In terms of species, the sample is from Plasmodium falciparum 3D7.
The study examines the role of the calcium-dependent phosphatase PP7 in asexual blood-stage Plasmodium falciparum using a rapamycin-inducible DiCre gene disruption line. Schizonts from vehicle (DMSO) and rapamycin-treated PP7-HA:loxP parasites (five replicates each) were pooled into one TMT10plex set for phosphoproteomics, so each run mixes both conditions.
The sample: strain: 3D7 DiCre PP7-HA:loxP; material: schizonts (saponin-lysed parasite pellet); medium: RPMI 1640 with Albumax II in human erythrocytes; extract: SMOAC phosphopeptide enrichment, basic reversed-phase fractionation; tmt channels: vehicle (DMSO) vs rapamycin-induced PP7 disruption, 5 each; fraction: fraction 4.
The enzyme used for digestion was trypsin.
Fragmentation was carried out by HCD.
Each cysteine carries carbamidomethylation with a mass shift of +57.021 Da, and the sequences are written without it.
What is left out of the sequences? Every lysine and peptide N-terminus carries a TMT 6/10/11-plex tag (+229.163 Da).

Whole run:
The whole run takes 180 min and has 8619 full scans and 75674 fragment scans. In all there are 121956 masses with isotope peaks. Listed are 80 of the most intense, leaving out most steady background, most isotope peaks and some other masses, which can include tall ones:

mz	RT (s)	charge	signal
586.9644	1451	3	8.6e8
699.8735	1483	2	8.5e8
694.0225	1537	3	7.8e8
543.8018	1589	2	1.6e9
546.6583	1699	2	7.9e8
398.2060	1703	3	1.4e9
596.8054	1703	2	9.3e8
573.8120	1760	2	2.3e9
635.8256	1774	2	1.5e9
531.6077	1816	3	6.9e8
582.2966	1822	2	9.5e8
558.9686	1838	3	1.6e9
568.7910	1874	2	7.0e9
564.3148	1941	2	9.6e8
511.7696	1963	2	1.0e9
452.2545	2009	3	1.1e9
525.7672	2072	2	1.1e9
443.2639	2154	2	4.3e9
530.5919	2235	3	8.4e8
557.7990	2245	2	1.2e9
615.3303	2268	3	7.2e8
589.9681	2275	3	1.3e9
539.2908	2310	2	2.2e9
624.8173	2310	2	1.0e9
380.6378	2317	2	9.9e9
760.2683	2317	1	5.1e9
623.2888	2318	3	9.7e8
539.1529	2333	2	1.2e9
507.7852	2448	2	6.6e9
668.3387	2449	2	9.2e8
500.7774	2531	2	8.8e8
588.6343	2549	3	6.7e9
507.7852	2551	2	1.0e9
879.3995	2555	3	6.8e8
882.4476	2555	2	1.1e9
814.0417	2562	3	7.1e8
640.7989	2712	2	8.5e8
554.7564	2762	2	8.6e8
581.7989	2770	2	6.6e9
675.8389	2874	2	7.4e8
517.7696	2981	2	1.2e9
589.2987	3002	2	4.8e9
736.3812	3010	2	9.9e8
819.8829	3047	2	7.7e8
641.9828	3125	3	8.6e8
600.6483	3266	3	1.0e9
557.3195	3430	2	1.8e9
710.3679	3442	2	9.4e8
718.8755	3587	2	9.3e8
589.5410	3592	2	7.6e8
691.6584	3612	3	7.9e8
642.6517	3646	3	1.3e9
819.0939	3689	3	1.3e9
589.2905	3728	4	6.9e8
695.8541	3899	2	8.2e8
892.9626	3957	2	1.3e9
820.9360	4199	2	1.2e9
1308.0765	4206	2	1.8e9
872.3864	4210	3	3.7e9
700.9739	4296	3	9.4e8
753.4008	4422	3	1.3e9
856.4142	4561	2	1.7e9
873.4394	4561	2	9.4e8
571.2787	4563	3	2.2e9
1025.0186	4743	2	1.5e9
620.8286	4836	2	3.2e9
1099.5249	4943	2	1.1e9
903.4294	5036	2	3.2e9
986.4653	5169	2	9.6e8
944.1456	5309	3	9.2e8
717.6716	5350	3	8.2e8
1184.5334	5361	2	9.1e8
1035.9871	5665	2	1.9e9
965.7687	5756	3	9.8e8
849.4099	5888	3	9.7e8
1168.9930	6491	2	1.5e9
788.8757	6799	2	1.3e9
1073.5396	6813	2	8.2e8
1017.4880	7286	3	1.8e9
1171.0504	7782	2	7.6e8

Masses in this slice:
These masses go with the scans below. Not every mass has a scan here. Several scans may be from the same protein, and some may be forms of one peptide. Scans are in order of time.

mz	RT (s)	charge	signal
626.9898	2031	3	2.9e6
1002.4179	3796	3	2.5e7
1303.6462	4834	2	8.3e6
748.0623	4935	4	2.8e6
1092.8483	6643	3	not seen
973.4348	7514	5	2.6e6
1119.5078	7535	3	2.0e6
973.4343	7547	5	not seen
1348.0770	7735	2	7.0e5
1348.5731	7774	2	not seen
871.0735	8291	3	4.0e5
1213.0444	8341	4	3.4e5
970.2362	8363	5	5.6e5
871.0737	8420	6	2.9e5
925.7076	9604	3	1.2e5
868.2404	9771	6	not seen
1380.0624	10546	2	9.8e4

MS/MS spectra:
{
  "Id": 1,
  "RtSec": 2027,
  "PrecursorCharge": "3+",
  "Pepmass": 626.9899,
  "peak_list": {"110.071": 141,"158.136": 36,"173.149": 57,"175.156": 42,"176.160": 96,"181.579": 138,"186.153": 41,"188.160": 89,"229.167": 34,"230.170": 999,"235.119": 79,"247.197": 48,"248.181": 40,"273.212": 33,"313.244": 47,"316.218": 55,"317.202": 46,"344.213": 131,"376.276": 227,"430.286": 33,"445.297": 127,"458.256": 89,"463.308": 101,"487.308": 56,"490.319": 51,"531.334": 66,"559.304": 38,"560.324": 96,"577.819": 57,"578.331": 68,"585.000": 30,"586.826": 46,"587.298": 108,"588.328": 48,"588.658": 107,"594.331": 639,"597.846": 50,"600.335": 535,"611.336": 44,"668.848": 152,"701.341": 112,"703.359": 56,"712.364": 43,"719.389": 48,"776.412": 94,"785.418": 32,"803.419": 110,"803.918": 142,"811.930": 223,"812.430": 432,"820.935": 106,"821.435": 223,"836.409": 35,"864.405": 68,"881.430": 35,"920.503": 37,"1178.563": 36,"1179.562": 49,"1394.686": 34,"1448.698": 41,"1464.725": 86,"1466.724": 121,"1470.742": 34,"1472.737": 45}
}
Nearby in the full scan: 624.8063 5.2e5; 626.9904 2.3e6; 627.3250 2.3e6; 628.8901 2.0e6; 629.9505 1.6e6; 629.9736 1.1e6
Identified fragments:
230.17	cleaved tag
316.22	a1
344.21	b1
376.28	y1
445.30	y2-H3PO4
458.26	b2
559.30	a3
560.32	y3-H3PO4
587.30	b3
594.33	precursor-H3PO4^3+
597.85	y6-H3PO4^2+
611.34	b6^2+
668.85	b7^2+
701.34	b4
703.36	b8-H3PO4^2+
719.39	y8-H3PO4^2+
836.41	a5
864.41	b5
Best candidate: NNENYKDS(+79.97)K (near certain, 99%)
Protein: Uncharacterized protein (PF3D7_1138700, Q8IHX8)

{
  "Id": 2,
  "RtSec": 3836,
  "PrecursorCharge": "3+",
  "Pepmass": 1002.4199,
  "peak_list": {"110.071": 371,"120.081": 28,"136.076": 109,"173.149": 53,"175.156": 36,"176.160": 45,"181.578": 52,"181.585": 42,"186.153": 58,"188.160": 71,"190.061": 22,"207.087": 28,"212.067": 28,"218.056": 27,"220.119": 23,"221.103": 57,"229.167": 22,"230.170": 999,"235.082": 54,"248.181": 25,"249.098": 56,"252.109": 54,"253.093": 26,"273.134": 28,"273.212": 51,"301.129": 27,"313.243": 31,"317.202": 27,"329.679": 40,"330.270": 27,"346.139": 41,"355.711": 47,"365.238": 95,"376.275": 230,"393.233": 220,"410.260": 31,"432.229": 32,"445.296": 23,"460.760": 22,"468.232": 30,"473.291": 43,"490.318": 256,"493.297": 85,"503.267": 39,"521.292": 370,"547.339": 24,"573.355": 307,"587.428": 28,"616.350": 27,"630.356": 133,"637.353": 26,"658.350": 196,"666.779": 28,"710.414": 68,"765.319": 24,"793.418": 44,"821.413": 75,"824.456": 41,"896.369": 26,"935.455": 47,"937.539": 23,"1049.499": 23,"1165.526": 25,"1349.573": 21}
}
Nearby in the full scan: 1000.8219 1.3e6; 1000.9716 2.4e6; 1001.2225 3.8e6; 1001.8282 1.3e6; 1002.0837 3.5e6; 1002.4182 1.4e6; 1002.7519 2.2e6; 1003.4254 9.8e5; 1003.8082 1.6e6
Identified fragments:
110.07	Imm-H
120.08	Imm-F
136.08	Imm-Y
230.17	cleaved tag
252.11	internal NH
273.13	internal HY-CO
301.13	internal HY
329.68	b3^2+
365.24	a1
376.28	y1
393.23	b1
468.23	b5^2+
473.29	y2-NH3
490.32	y2
493.30	a2
521.29	b2
573.36	y3-CH4SO
630.36	a3
637.35	y3
658.35	b3
710.41	y4-CH4SO
793.42	a4
821.41	b4
824.46	y5-CH4SO
935.46	b5
937.54	y6-CH4SO
1049.50	b6
Best candidate: YQHYNNDS(+79.97)DNT(+79.97)FDLNHM(+15.99)NK picked at isotope +1 (near certain, 98%)
Protein: Uncharacterized protein (PF3D7_1138700, Q8IHX8)

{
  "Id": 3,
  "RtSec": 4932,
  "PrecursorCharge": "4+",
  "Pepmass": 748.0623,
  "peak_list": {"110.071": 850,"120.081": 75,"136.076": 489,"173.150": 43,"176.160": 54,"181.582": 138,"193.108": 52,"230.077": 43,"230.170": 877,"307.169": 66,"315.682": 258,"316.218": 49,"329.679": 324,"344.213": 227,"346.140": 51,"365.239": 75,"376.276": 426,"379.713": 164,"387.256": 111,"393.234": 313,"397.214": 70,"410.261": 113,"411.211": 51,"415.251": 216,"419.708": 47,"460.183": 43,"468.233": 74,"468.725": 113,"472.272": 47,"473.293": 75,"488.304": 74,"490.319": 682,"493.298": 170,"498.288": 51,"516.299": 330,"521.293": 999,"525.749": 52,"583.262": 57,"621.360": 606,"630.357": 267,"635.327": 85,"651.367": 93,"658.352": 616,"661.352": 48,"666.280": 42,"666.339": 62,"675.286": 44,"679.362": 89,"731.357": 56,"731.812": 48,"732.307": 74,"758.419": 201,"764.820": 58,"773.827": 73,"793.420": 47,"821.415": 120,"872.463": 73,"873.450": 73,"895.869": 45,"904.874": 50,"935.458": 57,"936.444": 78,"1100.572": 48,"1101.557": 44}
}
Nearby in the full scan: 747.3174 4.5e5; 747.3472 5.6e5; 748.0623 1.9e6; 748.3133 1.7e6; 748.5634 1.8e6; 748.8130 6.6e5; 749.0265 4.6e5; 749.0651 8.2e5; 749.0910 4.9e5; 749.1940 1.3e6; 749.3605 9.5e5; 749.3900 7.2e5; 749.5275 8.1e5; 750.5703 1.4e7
Identified fragments:
110.07	Imm-H
120.08	Imm-F
136.08	Imm-Y
230.08	internal N(+0.98)N
230.17	cleaved tag
329.68	b3^2+
365.24	a1
376.28	y1
379.71	y4^2+
393.23	b1
411.21	b4^2+
468.73	b5^2+
473.29	y2-NH3
490.32	y2
493.30	a2
521.29	b2
525.75	b6^2+
583.26	b7^2+
621.36	y3
630.36	a3
658.35	b3
675.29	b9-H3PO4^2+
732.31	b10-H3PO4^2+
758.42	y4
793.42	a4
821.42	b4
872.46	y5
936.44	b5
1100.57	y7
Best candidate: YQHYN(+0.98)NDS(+79.97)DNT(+79.97)FDLNHMNK (toss-up, 45%); YQHYNN(+0.98)DS(+79.97)DNT(+79.97)FDLNHMNK (toss-up, 40%); none of these (long shot, 15%)
Protein: Uncharacterized protein (PF3D7_1138700, Q8IHX8)

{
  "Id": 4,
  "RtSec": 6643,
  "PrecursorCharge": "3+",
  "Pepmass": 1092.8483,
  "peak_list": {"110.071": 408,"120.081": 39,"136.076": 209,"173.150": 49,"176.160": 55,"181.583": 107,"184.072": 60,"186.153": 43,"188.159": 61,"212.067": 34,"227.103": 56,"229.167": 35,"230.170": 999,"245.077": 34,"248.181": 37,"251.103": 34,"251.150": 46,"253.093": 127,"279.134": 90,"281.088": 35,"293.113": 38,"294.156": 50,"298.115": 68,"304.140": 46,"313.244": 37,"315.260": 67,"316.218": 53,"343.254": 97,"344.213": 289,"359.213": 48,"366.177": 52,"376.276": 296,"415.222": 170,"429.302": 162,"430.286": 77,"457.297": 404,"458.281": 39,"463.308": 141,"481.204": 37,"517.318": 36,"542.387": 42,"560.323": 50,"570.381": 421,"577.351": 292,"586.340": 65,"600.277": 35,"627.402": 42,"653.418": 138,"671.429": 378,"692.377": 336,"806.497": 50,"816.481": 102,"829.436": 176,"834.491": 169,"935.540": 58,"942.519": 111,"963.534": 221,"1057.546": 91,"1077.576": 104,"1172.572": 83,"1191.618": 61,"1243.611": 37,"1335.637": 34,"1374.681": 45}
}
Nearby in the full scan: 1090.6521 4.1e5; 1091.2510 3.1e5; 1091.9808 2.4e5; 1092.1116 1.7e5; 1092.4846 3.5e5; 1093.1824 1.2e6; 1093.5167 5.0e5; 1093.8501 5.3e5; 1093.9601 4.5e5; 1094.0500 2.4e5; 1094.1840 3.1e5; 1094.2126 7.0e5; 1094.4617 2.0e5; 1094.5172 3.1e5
Identified fragments:
110.07	Imm-H
136.08	Imm-Y
230.17	cleaved tag
245.08	internal ED
251.15	internal IH
253.09	internal HD
293.11	internal YE
316.22	a1
344.21	b1
366.18	internal DIH
376.28	y1
415.22	y5^2+
429.30	a2
457.30	b2
463.31	y2
481.20	internal DIHD
542.39	a3
560.32	y3-NH3
570.38	b3
577.35	y3
653.42	b4-H2O
671.43	b4
692.38	y4
806.50	a5
816.48	b5-H2O
829.44	y5
834.49	b5
935.54	a6
942.52	y6
963.53	b6
1057.55	y7
1077.58	b7
1191.62	b8
1374.68	b10-H3PO4
Best candidate: NLLTYENNS(+79.97)NLIEDYNDIHDNSK (toss-up, 55%); NLLTYENNSNLIEDY(+79.97)NDIHDNSK (toss-up, 45%)
Protein: Uncharacterized protein (PF3D7_1138700, Q8IHX8)

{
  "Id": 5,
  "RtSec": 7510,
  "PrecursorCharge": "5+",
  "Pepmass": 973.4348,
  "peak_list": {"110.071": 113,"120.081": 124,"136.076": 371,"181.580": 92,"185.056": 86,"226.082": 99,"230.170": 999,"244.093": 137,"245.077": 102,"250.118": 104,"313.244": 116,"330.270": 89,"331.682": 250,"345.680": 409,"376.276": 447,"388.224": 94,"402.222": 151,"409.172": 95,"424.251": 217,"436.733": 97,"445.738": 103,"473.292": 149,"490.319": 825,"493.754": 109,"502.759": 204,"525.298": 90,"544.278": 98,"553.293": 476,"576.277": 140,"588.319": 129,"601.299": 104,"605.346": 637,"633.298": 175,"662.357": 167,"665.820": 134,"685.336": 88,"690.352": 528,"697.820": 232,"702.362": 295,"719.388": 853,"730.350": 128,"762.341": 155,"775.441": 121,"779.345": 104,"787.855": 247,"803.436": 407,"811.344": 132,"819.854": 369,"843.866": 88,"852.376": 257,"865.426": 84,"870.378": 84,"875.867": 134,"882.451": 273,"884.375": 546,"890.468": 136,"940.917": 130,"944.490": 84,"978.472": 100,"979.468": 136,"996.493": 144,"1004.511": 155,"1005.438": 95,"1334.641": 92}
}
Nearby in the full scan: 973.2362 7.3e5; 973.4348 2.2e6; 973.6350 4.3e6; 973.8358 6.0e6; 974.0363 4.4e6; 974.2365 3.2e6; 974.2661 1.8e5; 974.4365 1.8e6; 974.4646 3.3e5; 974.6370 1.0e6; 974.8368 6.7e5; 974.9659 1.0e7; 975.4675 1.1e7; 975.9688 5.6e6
Identified fragments:
110.07	Imm-H
120.08	Imm-F
136.08	Imm-Y
226.08	internal NE-H2O
230.17	cleaved tag
244.09	internal NE
245.08	internal ED
345.68	b4^2+
376.28	y1
402.22	b5^2+
424.25	b2
436.73	b6-H2O^2+
445.74	b6^2+
473.29	y2-NH3
490.32	y2
493.75	b7-H2O^2+
502.76	b7^2+
525.30	a3
553.29	b3
576.28	b8^2+
588.32	y3-NH3
605.35	y3
633.30	b9^2+
662.36	a4
690.35	b4
697.82	b10^2+
702.36	y4-NH3
719.39	y4
762.34	b11^2+
775.44	a5
803.44	b5
811.34	b12-NH3^2+
819.85	b12^2+
865.43	y5-NH3
875.87	b13-NH3^2+
882.45	y5
884.38	b13^2+
890.47	b6
940.92	b14^2+
979.47	y6-NH3
996.49	y6
1004.51	b7
1005.44	b15^2+
Best candidate: GHEHLSNM(+15.99)NEEDEIENEIKDDNFELS(+79.97)DENYNDNK (near certain, 99%)
Protein: Uncharacterized protein (PF3D7_1138700, Q8IHX8)

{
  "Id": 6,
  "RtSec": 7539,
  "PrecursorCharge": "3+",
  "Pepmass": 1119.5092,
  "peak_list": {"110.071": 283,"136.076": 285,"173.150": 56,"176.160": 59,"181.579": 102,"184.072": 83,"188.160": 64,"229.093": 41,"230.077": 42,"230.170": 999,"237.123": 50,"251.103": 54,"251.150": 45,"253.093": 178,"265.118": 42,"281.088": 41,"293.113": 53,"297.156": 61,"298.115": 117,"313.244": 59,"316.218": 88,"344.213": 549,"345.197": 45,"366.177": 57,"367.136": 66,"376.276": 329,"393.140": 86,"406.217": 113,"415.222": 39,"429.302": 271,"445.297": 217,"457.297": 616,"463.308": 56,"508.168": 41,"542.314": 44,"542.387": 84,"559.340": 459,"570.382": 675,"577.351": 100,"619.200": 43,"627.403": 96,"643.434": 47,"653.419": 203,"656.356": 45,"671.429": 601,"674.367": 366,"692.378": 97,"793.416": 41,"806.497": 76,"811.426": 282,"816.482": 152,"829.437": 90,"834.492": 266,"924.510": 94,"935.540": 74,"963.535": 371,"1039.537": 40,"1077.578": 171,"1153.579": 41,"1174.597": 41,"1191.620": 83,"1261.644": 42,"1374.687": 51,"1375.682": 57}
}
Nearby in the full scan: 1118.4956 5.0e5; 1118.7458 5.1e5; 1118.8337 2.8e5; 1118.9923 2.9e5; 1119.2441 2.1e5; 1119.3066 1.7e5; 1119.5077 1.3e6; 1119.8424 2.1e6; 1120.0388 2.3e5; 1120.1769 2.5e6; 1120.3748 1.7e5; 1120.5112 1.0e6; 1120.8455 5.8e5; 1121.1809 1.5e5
Identified fragments:
110.07	Imm-H
136.08	Imm-Y
229.09	internal NN
230.08	internal ND
230.17	cleaved tag
237.12	internal TY-CO
251.15	internal IH
253.09	internal HD
265.12	internal TY
293.11	internal YE
316.22	a1
344.21	b1
366.18	internal DIH
367.14	internal HDN
376.28	y1
406.22	y5-H3PO4^2+
429.30	a2
445.30	y2-H3PO4
457.30	b2
542.39	a3
559.34	y3-H3PO4
570.38	b3
643.43	a4
653.42	b4-H2O
671.43	b4
674.37	y4-H3PO4
806.50	a5
811.43	y5-H3PO4
816.48	b5-H2O
834.49	b5
924.51	y6-H3PO4
935.54	a6
963.54	b6
1039.54	y7-H3PO4
1077.58	b7
1153.58	y8-H3PO4
1174.60	b8-NH3
1191.62	b8
1374.69	b10-H2O
1375.68	b10-H2O 13C
Best candidate: NLLTYENNSNLIEDY(+79.97)NDIHDNS(+79.97)K (toss-up, 55%); NLLTYENNS(+79.97)NLIEDYNDIHDNS(+79.97)K (toss-up, 45%)
Protein: Uncharacterized protein (PF3D7_1138700, Q8IHX8)

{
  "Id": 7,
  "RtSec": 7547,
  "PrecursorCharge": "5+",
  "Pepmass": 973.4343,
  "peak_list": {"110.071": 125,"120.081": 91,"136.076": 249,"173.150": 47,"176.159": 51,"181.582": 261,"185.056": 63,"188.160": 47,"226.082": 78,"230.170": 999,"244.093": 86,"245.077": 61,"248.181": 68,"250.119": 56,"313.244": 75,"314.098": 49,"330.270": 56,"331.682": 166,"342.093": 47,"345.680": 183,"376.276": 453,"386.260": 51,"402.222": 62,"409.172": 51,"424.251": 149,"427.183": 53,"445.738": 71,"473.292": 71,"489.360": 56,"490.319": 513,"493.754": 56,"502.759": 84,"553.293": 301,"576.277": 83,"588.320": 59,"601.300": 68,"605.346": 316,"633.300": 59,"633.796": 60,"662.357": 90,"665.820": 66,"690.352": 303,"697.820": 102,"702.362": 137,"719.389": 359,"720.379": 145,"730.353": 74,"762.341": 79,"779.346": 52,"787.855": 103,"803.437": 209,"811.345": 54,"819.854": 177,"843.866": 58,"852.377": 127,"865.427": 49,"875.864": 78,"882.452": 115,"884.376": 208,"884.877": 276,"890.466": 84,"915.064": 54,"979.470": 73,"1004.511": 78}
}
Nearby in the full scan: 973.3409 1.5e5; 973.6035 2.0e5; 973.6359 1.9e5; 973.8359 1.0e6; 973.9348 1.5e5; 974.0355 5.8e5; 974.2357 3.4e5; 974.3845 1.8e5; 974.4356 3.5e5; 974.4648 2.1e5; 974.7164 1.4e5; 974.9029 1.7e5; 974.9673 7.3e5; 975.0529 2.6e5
The same precursor as scan 5. Recurring here: scan 5's b11^2+, b12^2+, b13^2+, y1, y2, y3, y4 and y5.
Identified fragments:
110.07	Imm-H
120.08	Imm-F
136.08	Imm-Y
226.08	internal NE-H2O
230.17	cleaved tag
244.09	internal NE
245.08	internal ED
345.68	b4^2+
376.28	y1
402.22	b5^2+
424.25	b2
445.74	b6^2+
473.29	y2-NH3
490.32	y2
493.75	b7-H2O^2+
502.76	b7^2+
553.29	b3
576.28	b8^2+
588.32	y3-NH3
605.35	y3
633.30	b9^2+
633.80	b9^2+ 13C
662.36	a4
690.35	b4
697.82	b10^2+
702.36	y4-NH3
719.39	y4
762.34	b11^2+
803.44	b5
811.35	b12-NH3^2+
819.85	b12^2+
865.43	y5-NH3
875.86	b13-NH3^2+
882.45	y5
884.38	b13^2+
884.88	b13^2+ 13C
890.47	b6
979.47	y6-NH3
1004.51	b7
Best candidate: GHEHLSNM(+15.99)NEEDEIENEIKDDNFELS(+79.97)DENYNDNK (near certain, 98%)
Protein: Uncharacterized protein (PF3D7_1138700, Q8IHX8)

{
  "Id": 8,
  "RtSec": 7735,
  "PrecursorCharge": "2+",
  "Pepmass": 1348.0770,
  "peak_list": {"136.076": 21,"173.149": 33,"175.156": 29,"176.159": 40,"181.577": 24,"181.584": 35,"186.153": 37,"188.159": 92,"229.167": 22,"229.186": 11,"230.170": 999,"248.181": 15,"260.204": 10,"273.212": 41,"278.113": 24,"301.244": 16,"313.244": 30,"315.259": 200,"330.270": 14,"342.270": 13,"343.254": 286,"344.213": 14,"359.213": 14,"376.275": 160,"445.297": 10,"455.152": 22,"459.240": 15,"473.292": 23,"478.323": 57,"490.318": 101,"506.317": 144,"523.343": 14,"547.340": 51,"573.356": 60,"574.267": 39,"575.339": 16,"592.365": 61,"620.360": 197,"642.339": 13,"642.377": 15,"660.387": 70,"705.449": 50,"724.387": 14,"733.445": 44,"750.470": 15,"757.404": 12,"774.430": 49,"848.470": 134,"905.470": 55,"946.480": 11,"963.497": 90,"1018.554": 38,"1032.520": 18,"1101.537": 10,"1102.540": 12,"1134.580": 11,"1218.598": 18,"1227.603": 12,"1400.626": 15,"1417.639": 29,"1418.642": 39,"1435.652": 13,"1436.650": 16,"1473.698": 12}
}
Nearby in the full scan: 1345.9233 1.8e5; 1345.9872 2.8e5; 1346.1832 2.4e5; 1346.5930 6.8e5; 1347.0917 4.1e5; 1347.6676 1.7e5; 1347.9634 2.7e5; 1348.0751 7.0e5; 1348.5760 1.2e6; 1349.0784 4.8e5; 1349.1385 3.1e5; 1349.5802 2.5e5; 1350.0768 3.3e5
Identified fragments:
136.08	Imm-Y
230.17	cleaved tag
278.11	internal YN
315.26	a1
343.25	b1
376.28	y1
473.29	y2-NH3
478.32	a2
490.32	y2
506.32	b2
573.36	y3-CH4SO
592.37	a3
620.36	b3
660.39	y4-CH4SO
705.45	a4
724.39	y4
733.45	b4
774.43	y5-CH4SO
848.47	b5
905.47	y6-CH4SO
946.48	b6-NH3
963.50	b6
1018.55	y7-CH4SO
1032.52	b7-H3PO4
Best candidate: LYNLDDS(+79.97)SS(+79.97)NDIMNSM(+15.99)NK (long shot, 25%); LYNLDDS(+79.97)SSNDIMNS(+79.97)M(+15.99)NK (long shot, 25%); LYNLDDS(+79.97)S(+79.97)SNDIMNSM(+15.99)NK (long shot, 20%); LYNLDDSS(+79.97)S(+79.97)NDIMNSM(+15.99)NK (long shot, 10%); none of these (long shot, 20%)
Protein: Uncharacterized protein (PF3D7_1138700, Q8IHX8), if the peptide is right

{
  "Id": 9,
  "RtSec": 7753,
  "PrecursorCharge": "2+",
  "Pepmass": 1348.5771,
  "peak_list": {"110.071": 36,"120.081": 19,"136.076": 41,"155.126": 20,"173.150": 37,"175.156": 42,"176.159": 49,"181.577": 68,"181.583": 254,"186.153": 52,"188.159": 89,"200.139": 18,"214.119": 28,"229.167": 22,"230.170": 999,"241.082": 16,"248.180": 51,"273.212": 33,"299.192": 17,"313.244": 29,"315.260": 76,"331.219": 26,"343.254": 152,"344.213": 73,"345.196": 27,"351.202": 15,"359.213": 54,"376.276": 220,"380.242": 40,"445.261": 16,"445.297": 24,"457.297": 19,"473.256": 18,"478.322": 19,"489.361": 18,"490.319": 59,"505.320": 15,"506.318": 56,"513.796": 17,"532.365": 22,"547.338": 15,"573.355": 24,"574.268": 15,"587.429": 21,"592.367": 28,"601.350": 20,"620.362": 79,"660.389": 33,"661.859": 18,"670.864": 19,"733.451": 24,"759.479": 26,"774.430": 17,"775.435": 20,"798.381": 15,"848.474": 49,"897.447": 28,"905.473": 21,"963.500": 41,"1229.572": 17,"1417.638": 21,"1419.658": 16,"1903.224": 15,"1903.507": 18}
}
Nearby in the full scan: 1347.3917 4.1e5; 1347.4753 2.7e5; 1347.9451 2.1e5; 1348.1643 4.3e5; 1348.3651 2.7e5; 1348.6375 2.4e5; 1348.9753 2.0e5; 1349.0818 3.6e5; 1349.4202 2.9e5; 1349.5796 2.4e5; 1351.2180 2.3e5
Identified fragments:
136.08	Imm-Y
230.17	cleaved tag
315.26	a1
343.25	b1
376.28	y1
478.32	a2
490.32	y2
506.32	b2
592.37	a3
620.36	b3
733.45	b4
848.47	b5
963.50	b6
Best candidate: LYNLDDS(+79.97)SSNDIM(+15.99)NS(+79.97)MNK picked at isotope +1 (long shot, 25%); LYNLDDSS(+79.97)SNDIM(+15.99)NS(+79.97)MNK picked at isotope +1 (long shot, 15%); LYNLDDSSS(+79.97)NDIM(+15.99)NS(+79.97)MNK picked at isotope +1 (long shot, 15%); LYNLDDS(+79.97)SS(+79.97)NDIM(+15.99)NSMNK picked at isotope +1 (long shot, 10%); none of these (long shot, 35%)
Protein: Uncharacterized protein (PF3D7_1138700, Q8IHX8), if the peptide is right

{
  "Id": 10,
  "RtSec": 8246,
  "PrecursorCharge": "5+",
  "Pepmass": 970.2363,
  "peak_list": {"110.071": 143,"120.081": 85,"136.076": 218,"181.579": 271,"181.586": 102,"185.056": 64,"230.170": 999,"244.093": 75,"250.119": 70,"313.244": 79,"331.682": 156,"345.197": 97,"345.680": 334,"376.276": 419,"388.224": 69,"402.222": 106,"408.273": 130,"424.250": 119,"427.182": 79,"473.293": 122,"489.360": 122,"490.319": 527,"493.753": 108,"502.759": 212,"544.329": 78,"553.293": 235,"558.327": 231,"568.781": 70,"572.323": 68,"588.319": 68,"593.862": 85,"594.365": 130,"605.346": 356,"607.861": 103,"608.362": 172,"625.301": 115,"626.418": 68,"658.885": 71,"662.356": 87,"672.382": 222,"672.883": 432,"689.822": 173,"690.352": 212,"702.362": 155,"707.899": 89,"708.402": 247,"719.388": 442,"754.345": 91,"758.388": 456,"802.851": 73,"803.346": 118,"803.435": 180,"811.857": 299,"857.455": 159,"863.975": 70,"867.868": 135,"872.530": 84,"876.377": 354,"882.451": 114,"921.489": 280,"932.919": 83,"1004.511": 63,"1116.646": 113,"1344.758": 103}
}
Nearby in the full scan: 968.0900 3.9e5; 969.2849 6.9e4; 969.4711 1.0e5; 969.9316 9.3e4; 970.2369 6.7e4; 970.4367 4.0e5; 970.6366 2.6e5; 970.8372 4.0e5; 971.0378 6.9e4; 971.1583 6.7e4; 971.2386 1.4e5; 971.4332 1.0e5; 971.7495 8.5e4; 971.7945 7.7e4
Against scan 7, this peptide measures about 15.99 Da lighter. Shared peaks include that scan's b5^2+, b7, b7^2+, y1, y2, y3, y4 and y5. Moved by the same mass, divided by the ion's charge: scan 7's b9^2+ to 625.30, b10^2+ to 689.82, b11^2+ to 754.35, b12^2+ to 811.86, b13^2+ to 876.38.
Identified fragments:
110.07	Imm-H
120.08	Imm-F
136.08	Imm-Y
230.17	cleaved tag
244.09	internal NE
345.68	b4^2+
376.28	y1
402.22	b5^2+
424.25	b2
473.29	y2-NH3
490.32	y2
493.75	b7-H2O^2+
502.76	b7^2+
553.29	b3
588.32	y3-NH3
605.35	y3
625.30	b9^2+
662.36	a4
689.82	b10^2+
690.35	b4
702.36	y4-NH3
719.39	y4
754.35	b11^2+
802.85	b12-H2O^2+
803.35	b12-NH3^2+
803.44	b5
811.86	b12^2+
867.87	b13-NH3^2+
876.38	b13^2+
882.45	y5
932.92	b14^2+
1004.51	b7
Best candidate: GHEHLSNMNEEDEIENEIKDDNFELS(+79.97)DENYNDNK (very likely, 85%); none of these (long shot, 15%)
Protein: Uncharacterized protein (PF3D7_1138700, Q8IHX8)

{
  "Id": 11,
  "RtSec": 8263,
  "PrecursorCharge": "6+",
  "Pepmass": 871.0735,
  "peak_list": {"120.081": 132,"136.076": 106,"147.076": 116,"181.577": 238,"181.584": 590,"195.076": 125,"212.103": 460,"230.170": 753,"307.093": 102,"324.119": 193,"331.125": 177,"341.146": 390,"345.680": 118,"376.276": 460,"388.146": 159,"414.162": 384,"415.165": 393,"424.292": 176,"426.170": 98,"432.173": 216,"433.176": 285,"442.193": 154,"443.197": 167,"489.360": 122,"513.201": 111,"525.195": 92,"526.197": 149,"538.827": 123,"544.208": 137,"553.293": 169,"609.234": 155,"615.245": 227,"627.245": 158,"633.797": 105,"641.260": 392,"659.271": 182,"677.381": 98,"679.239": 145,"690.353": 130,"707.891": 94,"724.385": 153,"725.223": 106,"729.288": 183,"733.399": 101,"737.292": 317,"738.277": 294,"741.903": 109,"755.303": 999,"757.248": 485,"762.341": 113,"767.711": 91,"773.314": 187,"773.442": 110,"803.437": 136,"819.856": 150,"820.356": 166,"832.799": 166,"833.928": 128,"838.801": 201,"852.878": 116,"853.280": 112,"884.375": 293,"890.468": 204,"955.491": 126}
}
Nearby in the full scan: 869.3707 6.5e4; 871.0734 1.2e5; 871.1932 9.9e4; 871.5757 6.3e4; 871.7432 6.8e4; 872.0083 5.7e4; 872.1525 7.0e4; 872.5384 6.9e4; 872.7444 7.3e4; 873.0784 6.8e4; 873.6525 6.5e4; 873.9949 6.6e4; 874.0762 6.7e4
Identified fragments:
120.08	Imm-F
136.08	Imm-Y
230.17	cleaved tag
345.68	b4^2+
376.28	y1
424.29	y3^2+
538.83	y5^2+
553.29	b3
677.38	y7^2+
690.35	b4
741.90	y8^2+
762.34	b11^2+
803.44	b5
819.86	b12^2+
820.36	b12^2+ 13C
833.93	y10-H3PO4^2+
884.38	b13^2+
890.47	b6
Best candidate: GHEHLSNM(+15.99)NEEDEIENEIKDDNFELS(+79.97)DENYNDNKK picked at isotope +1 (likely, 80%); none of these (long shot, 20%)
Protein: Uncharacterized protein (PF3D7_1138700, Q8IHX8), if the peptide is right

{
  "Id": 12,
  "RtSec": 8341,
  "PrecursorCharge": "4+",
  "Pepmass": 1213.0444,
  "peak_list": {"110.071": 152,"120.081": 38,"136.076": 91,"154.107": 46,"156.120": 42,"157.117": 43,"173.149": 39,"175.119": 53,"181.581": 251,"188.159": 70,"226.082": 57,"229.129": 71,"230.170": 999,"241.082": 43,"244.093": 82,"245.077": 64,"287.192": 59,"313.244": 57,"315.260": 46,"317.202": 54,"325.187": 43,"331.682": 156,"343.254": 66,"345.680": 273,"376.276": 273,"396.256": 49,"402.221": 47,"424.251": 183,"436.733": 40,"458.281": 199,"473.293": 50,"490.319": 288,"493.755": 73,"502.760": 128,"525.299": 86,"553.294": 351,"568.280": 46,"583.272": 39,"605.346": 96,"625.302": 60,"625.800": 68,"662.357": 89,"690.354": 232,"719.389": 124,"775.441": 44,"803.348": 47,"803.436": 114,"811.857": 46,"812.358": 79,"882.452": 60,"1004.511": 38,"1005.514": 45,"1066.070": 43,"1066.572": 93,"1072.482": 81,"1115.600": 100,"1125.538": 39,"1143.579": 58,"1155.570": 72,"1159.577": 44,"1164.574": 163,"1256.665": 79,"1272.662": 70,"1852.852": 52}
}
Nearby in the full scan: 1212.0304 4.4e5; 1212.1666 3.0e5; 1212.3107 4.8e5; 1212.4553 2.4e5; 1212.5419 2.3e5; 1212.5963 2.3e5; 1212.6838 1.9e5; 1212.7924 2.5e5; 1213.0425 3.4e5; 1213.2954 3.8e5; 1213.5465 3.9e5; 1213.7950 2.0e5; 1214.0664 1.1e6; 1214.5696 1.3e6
Identified fragments:
110.07	Imm-H
120.08	Imm-F
136.08	Imm-Y
226.08	internal NE-H2O
230.17	cleaved tag
244.09	internal NE
245.08	internal ED
287.19	b1
345.68	b4^2+
376.28	y1
396.26	a2
402.22	b5^2+
424.25	b2
436.73	b6-H2O^2+
473.29	y2-NH3
490.32	y2
493.76	b7-H2O^2+
502.76	b7^2+
525.30	a3
553.29	b3
568.28	b8^2+
605.35	y3
625.30	b9^2+
625.80	b9^2+ 13C
662.36	a4
690.35	b4
719.39	y4
775.44	a5
803.35	b12-NH3^2+
803.44	b5
811.86	b12^2+
812.36	b12^2+ 13C
882.45	y5
1004.51	b7
1005.51	b7 13C
1125.54	y7
Best candidate: GHEHLSNMNEEDEIENEIKDDNFELS(+79.97)DENYNDNK picked at isotope +2 (very likely, 85%); none of these (long shot, 15%)
Protein: Uncharacterized protein (PF3D7_1138700, Q8IHX8)

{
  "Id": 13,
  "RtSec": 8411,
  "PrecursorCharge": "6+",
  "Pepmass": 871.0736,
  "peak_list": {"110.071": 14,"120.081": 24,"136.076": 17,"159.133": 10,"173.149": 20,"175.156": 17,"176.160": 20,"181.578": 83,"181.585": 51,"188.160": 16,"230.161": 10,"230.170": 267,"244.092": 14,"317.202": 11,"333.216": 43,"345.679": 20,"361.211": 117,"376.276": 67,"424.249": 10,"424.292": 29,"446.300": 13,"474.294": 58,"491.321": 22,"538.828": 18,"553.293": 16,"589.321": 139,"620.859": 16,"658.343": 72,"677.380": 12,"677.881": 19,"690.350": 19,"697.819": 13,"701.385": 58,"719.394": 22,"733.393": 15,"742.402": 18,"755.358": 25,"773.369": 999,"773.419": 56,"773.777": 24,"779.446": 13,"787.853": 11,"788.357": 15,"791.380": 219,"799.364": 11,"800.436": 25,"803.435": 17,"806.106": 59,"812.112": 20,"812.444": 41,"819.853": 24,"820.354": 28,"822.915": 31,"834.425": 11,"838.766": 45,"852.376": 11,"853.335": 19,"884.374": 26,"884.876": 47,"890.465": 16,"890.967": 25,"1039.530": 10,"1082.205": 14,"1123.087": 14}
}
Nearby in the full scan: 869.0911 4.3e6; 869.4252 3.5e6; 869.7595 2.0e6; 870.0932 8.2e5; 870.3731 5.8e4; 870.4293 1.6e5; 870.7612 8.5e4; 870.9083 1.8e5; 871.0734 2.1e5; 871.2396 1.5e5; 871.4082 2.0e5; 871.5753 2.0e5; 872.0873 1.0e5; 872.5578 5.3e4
Identified fragments:
110.07	Imm-H
120.08	Imm-F
136.08	Imm-Y
230.17	cleaved tag
345.68	b4^2+
376.28	y1
424.25	b2
424.29	y3^2+
538.83	y5^2+
553.29	b3
677.38	y7^2+
677.88	y7^2+ 13C
690.35	b4
697.82	b10^2+
733.39	y8-NH3^2+
803.44	b5
819.85	b12^2+
820.35	b12^2+ 13C
884.37	b13^2+
884.88	b13^2+ 13C
890.47	b6
Best candidate: GHEHLSNM(+15.99)NEEDEIENEIKDDNFELS(+79.97)DENYNDNKK picked at isotope +1 (toss-up, 55%); GHEHLSNM(+15.99)NEEDEIENEIKDDNFELSDENY(+79.97)NDNKK picked at isotope +1 (long shot, 25%); none of these (long shot, 20%)
Protein: Uncharacterized protein (PF3D7_1138700, Q8IHX8), if the peptide is right

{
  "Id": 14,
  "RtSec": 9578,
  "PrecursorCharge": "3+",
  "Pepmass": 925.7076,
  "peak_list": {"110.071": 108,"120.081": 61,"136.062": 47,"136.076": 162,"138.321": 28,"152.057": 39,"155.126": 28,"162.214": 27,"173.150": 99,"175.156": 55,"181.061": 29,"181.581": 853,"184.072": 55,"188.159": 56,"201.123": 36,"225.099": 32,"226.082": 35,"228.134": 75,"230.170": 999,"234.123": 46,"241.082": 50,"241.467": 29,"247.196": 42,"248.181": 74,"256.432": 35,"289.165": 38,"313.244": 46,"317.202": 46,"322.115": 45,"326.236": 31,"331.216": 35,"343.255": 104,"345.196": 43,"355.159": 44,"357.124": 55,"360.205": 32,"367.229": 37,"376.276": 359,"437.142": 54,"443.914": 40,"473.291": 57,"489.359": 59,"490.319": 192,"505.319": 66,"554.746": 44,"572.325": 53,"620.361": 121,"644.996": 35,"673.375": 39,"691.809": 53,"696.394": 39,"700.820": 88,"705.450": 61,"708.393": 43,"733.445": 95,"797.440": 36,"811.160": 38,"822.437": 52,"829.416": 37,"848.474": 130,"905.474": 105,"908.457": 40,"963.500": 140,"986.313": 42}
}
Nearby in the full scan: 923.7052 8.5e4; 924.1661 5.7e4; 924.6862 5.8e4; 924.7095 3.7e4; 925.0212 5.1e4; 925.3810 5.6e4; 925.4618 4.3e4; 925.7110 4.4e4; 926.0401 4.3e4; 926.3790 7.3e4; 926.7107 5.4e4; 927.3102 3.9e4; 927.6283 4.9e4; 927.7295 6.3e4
Identified fragments:
136.08	Imm-Y
230.17	cleaved tag
343.26	b1
376.28	y1
473.29	y2-NH3
490.32	y2
620.36	b3
705.45	a4
708.39	y4
733.45	b4
822.44	y5
848.47	b5
905.47	y6-CH4SO
963.50	b6
Best candidate: LYNLDDS(+79.97)S(+79.97)S(+79.97)NDIM(+15.99)NSMNK (very likely, 90%)
Protein: Uncharacterized protein (PF3D7_1138700, Q8IHX8)

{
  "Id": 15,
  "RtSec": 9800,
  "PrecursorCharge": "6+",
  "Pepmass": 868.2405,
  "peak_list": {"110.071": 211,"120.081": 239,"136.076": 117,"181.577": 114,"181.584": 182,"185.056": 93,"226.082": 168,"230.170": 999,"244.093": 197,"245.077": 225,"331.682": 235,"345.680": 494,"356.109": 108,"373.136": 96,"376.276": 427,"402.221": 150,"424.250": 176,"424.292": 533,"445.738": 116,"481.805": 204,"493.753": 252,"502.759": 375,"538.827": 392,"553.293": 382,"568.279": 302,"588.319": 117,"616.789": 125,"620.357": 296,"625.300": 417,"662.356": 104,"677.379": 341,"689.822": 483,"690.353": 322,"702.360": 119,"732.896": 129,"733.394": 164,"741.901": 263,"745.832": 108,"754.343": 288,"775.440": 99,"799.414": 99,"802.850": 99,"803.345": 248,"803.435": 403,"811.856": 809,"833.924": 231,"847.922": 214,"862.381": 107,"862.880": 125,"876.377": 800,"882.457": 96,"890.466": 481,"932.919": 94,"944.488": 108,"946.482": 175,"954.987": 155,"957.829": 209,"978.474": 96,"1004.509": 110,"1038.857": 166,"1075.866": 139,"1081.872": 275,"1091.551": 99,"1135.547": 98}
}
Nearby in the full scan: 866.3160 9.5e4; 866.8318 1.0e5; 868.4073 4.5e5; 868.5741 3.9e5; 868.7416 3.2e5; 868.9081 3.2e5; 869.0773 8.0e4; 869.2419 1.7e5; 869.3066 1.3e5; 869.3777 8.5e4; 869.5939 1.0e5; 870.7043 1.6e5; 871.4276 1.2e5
Relative to scan 10, the neutral mass is about 357.25 Da heavier. The peaks in common include scan 10's b7^2+, b9^2+, b10^2+, b11^2+, b12^2+, b13^2+, b14^2+ and y1.
Identified fragments:
110.07	Imm-H
120.08	Imm-F
136.08	Imm-Y
226.08	internal NE-H2O
230.17	cleaved tag
244.09	internal NE
245.08	internal ED
345.68	b4^2+
373.14	internal NEE
376.28	y1
402.22	b5^2+
424.25	b2
424.29	y3^2+
445.74	b6^2+
481.81	y4^2+
493.75	b7-H2O^2+
502.76	b7^2+
538.83	y5^2+
553.29	b3
568.28	b8^2+
588.32	internal KDD
616.79	b9-NH3^2+
620.36	y6^2+
625.30	b9^2+
662.36	a4
677.38	y7^2+
689.82	b10^2+
690.35	b4
702.36	internal KDDN
732.90	y8-H2O^2+
733.39	y8-NH3^2+
741.90	y8^2+
745.83	b11-NH3^2+
754.34	b11^2+
775.44	a5
799.41	y9^2+
802.85	b12-H2O^2+
803.35	b12-NH3^2+
803.44	b5
811.86	b12^2+
833.92	y10-H3PO4^2+
876.38	b13^2+
890.47	b6
932.92	b14^2+
954.99	y12-H3PO4^2+
1004.51	b7
1135.55	b8
Best candidate: GHEHLSNMNEEDEIENEIKDDNFELS(+79.97)DENYNDNKK (near certain, 99%)
Protein: Uncharacterized protein (PF3D7_1138700, Q8IHX8)

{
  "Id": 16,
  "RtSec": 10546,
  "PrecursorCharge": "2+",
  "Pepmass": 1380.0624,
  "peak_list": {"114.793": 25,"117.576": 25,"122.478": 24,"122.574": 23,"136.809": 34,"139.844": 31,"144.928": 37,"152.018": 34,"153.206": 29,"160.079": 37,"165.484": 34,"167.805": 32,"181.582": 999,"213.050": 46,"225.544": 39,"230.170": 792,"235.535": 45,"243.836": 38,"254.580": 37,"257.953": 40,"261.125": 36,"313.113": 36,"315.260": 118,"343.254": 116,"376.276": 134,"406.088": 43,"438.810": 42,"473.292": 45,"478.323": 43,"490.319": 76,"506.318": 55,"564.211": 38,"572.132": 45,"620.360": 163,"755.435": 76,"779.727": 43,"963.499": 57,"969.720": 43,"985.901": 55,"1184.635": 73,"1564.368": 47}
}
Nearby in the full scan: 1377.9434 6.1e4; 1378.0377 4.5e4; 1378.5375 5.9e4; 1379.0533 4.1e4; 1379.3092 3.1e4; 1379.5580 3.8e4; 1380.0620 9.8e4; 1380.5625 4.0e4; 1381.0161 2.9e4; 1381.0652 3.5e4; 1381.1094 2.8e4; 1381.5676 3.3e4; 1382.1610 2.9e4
Identified fragments:
230.17	cleaved tag
315.26	a1
343.25	b1
376.28	y1
473.29	y2-NH3
478.32	a2
490.32	y2
506.32	b2
620.36	b3
963.50	b6
Best candidate: LYNLDDS(+79.97)SS(+79.97)NDIMNS(+79.97)MNK (long shot, 25%); LYNLDDS(+79.97)S(+79.97)SNDIMNS(+79.97)MNK (long shot, 25%); LYNLDDSS(+79.97)S(+79.97)NDIMNS(+79.97)MNK (long shot, 20%); LYNLDDS(+79.97)S(+79.97)S(+79.97)NDIMNSMNK (long shot, 10%); none of these (long shot, 20%)
Protein: Uncharacterized protein (PF3D7_1138700, Q8IHX8)

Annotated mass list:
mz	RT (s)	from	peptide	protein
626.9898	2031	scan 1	NNENYKDS(+79.97)K	Uncharacterized protein (Q8IHX8)
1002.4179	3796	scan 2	YQHYNNDS(+79.97)DNT(+79.97)FDLNHM(+15.99)NK picked at isotope +1	Uncharacterized protein (Q8IHX8)
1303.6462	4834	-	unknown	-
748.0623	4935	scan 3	YQHYN(+0.98)NDS(+79.97)DNT(+79.97)FDLNHMNK (uncertain)	Uncharacterized protein (Q8IHX8)
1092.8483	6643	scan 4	NLLTYENNS(+79.97)NLIEDYNDIHDNSK (site uncertain)	Uncharacterized protein (Q8IHX8)
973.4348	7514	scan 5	GHEHLSNM(+15.99)NEEDEIENEIKDDNFELS(+79.97)DENYNDNK	Uncharacterized protein (Q8IHX8)
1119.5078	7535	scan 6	NLLTYENNSNLIEDY(+79.97)NDIHDNS(+79.97)K (site uncertain)	Uncharacterized protein (Q8IHX8)
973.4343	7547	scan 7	GHEHLSNM(+15.99)NEEDEIENEIKDDNFELS(+79.97)DENYNDNK	Uncharacterized protein (Q8IHX8)
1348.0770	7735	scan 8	LYNLDDS(+79.97)SS(+79.97)NDIMNSM(+15.99)NK (only a guess)	Uncharacterized protein (Q8IHX8), if the peptide is right
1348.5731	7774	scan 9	LYNLDDS(+79.97)SSNDIM(+15.99)NS(+79.97)MNK picked at isotope +1 (only a guess)	Uncharacterized protein (Q8IHX8), if the peptide is right
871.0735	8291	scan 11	GHEHLSNM(+15.99)NEEDEIENEIKDDNFELS(+79.97)DENYNDNKK picked at isotope +1 (uncertain)	Uncharacterized protein (Q8IHX8), if the peptide is right
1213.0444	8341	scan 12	GHEHLSNMNEEDEIENEIKDDNFELS(+79.97)DENYNDNK picked at isotope +2	Uncharacterized protein (Q8IHX8)
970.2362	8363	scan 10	GHEHLSNMNEEDEIENEIKDDNFELS(+79.97)DENYNDNK	Uncharacterized protein (Q8IHX8)
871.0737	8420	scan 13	GHEHLSNM(+15.99)NEEDEIENEIKDDNFELS(+79.97)DENYNDNKK picked at isotope +1 (uncertain)	Uncharacterized protein (Q8IHX8), if the peptide is right
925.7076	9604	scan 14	LYNLDDS(+79.97)S(+79.97)S(+79.97)NDIM(+15.99)NSMNK	Uncharacterized protein (Q8IHX8)
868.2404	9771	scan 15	GHEHLSNMNEEDEIENEIKDDNFELS(+79.97)DENYNDNKK	Uncharacterized protein (Q8IHX8)
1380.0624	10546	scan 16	LYNLDDS(+79.97)SS(+79.97)NDIMNS(+79.97)MNK (site uncertain)	Uncharacterized protein (Q8IHX8)

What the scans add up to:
- Scans 1, 2, 3, 4, 5, 6, 7, 10, 12, 14, 15 and 16: 6 peptides of Uncharacterized protein (PF3D7_1138700, Q8IHX8). These scans cover residues 269-303, 312-329, 1010-1018, 1065-1087 and 1196-1214 of its 1870 residues. Scans 8, 9, 11 and 13 may belong here too.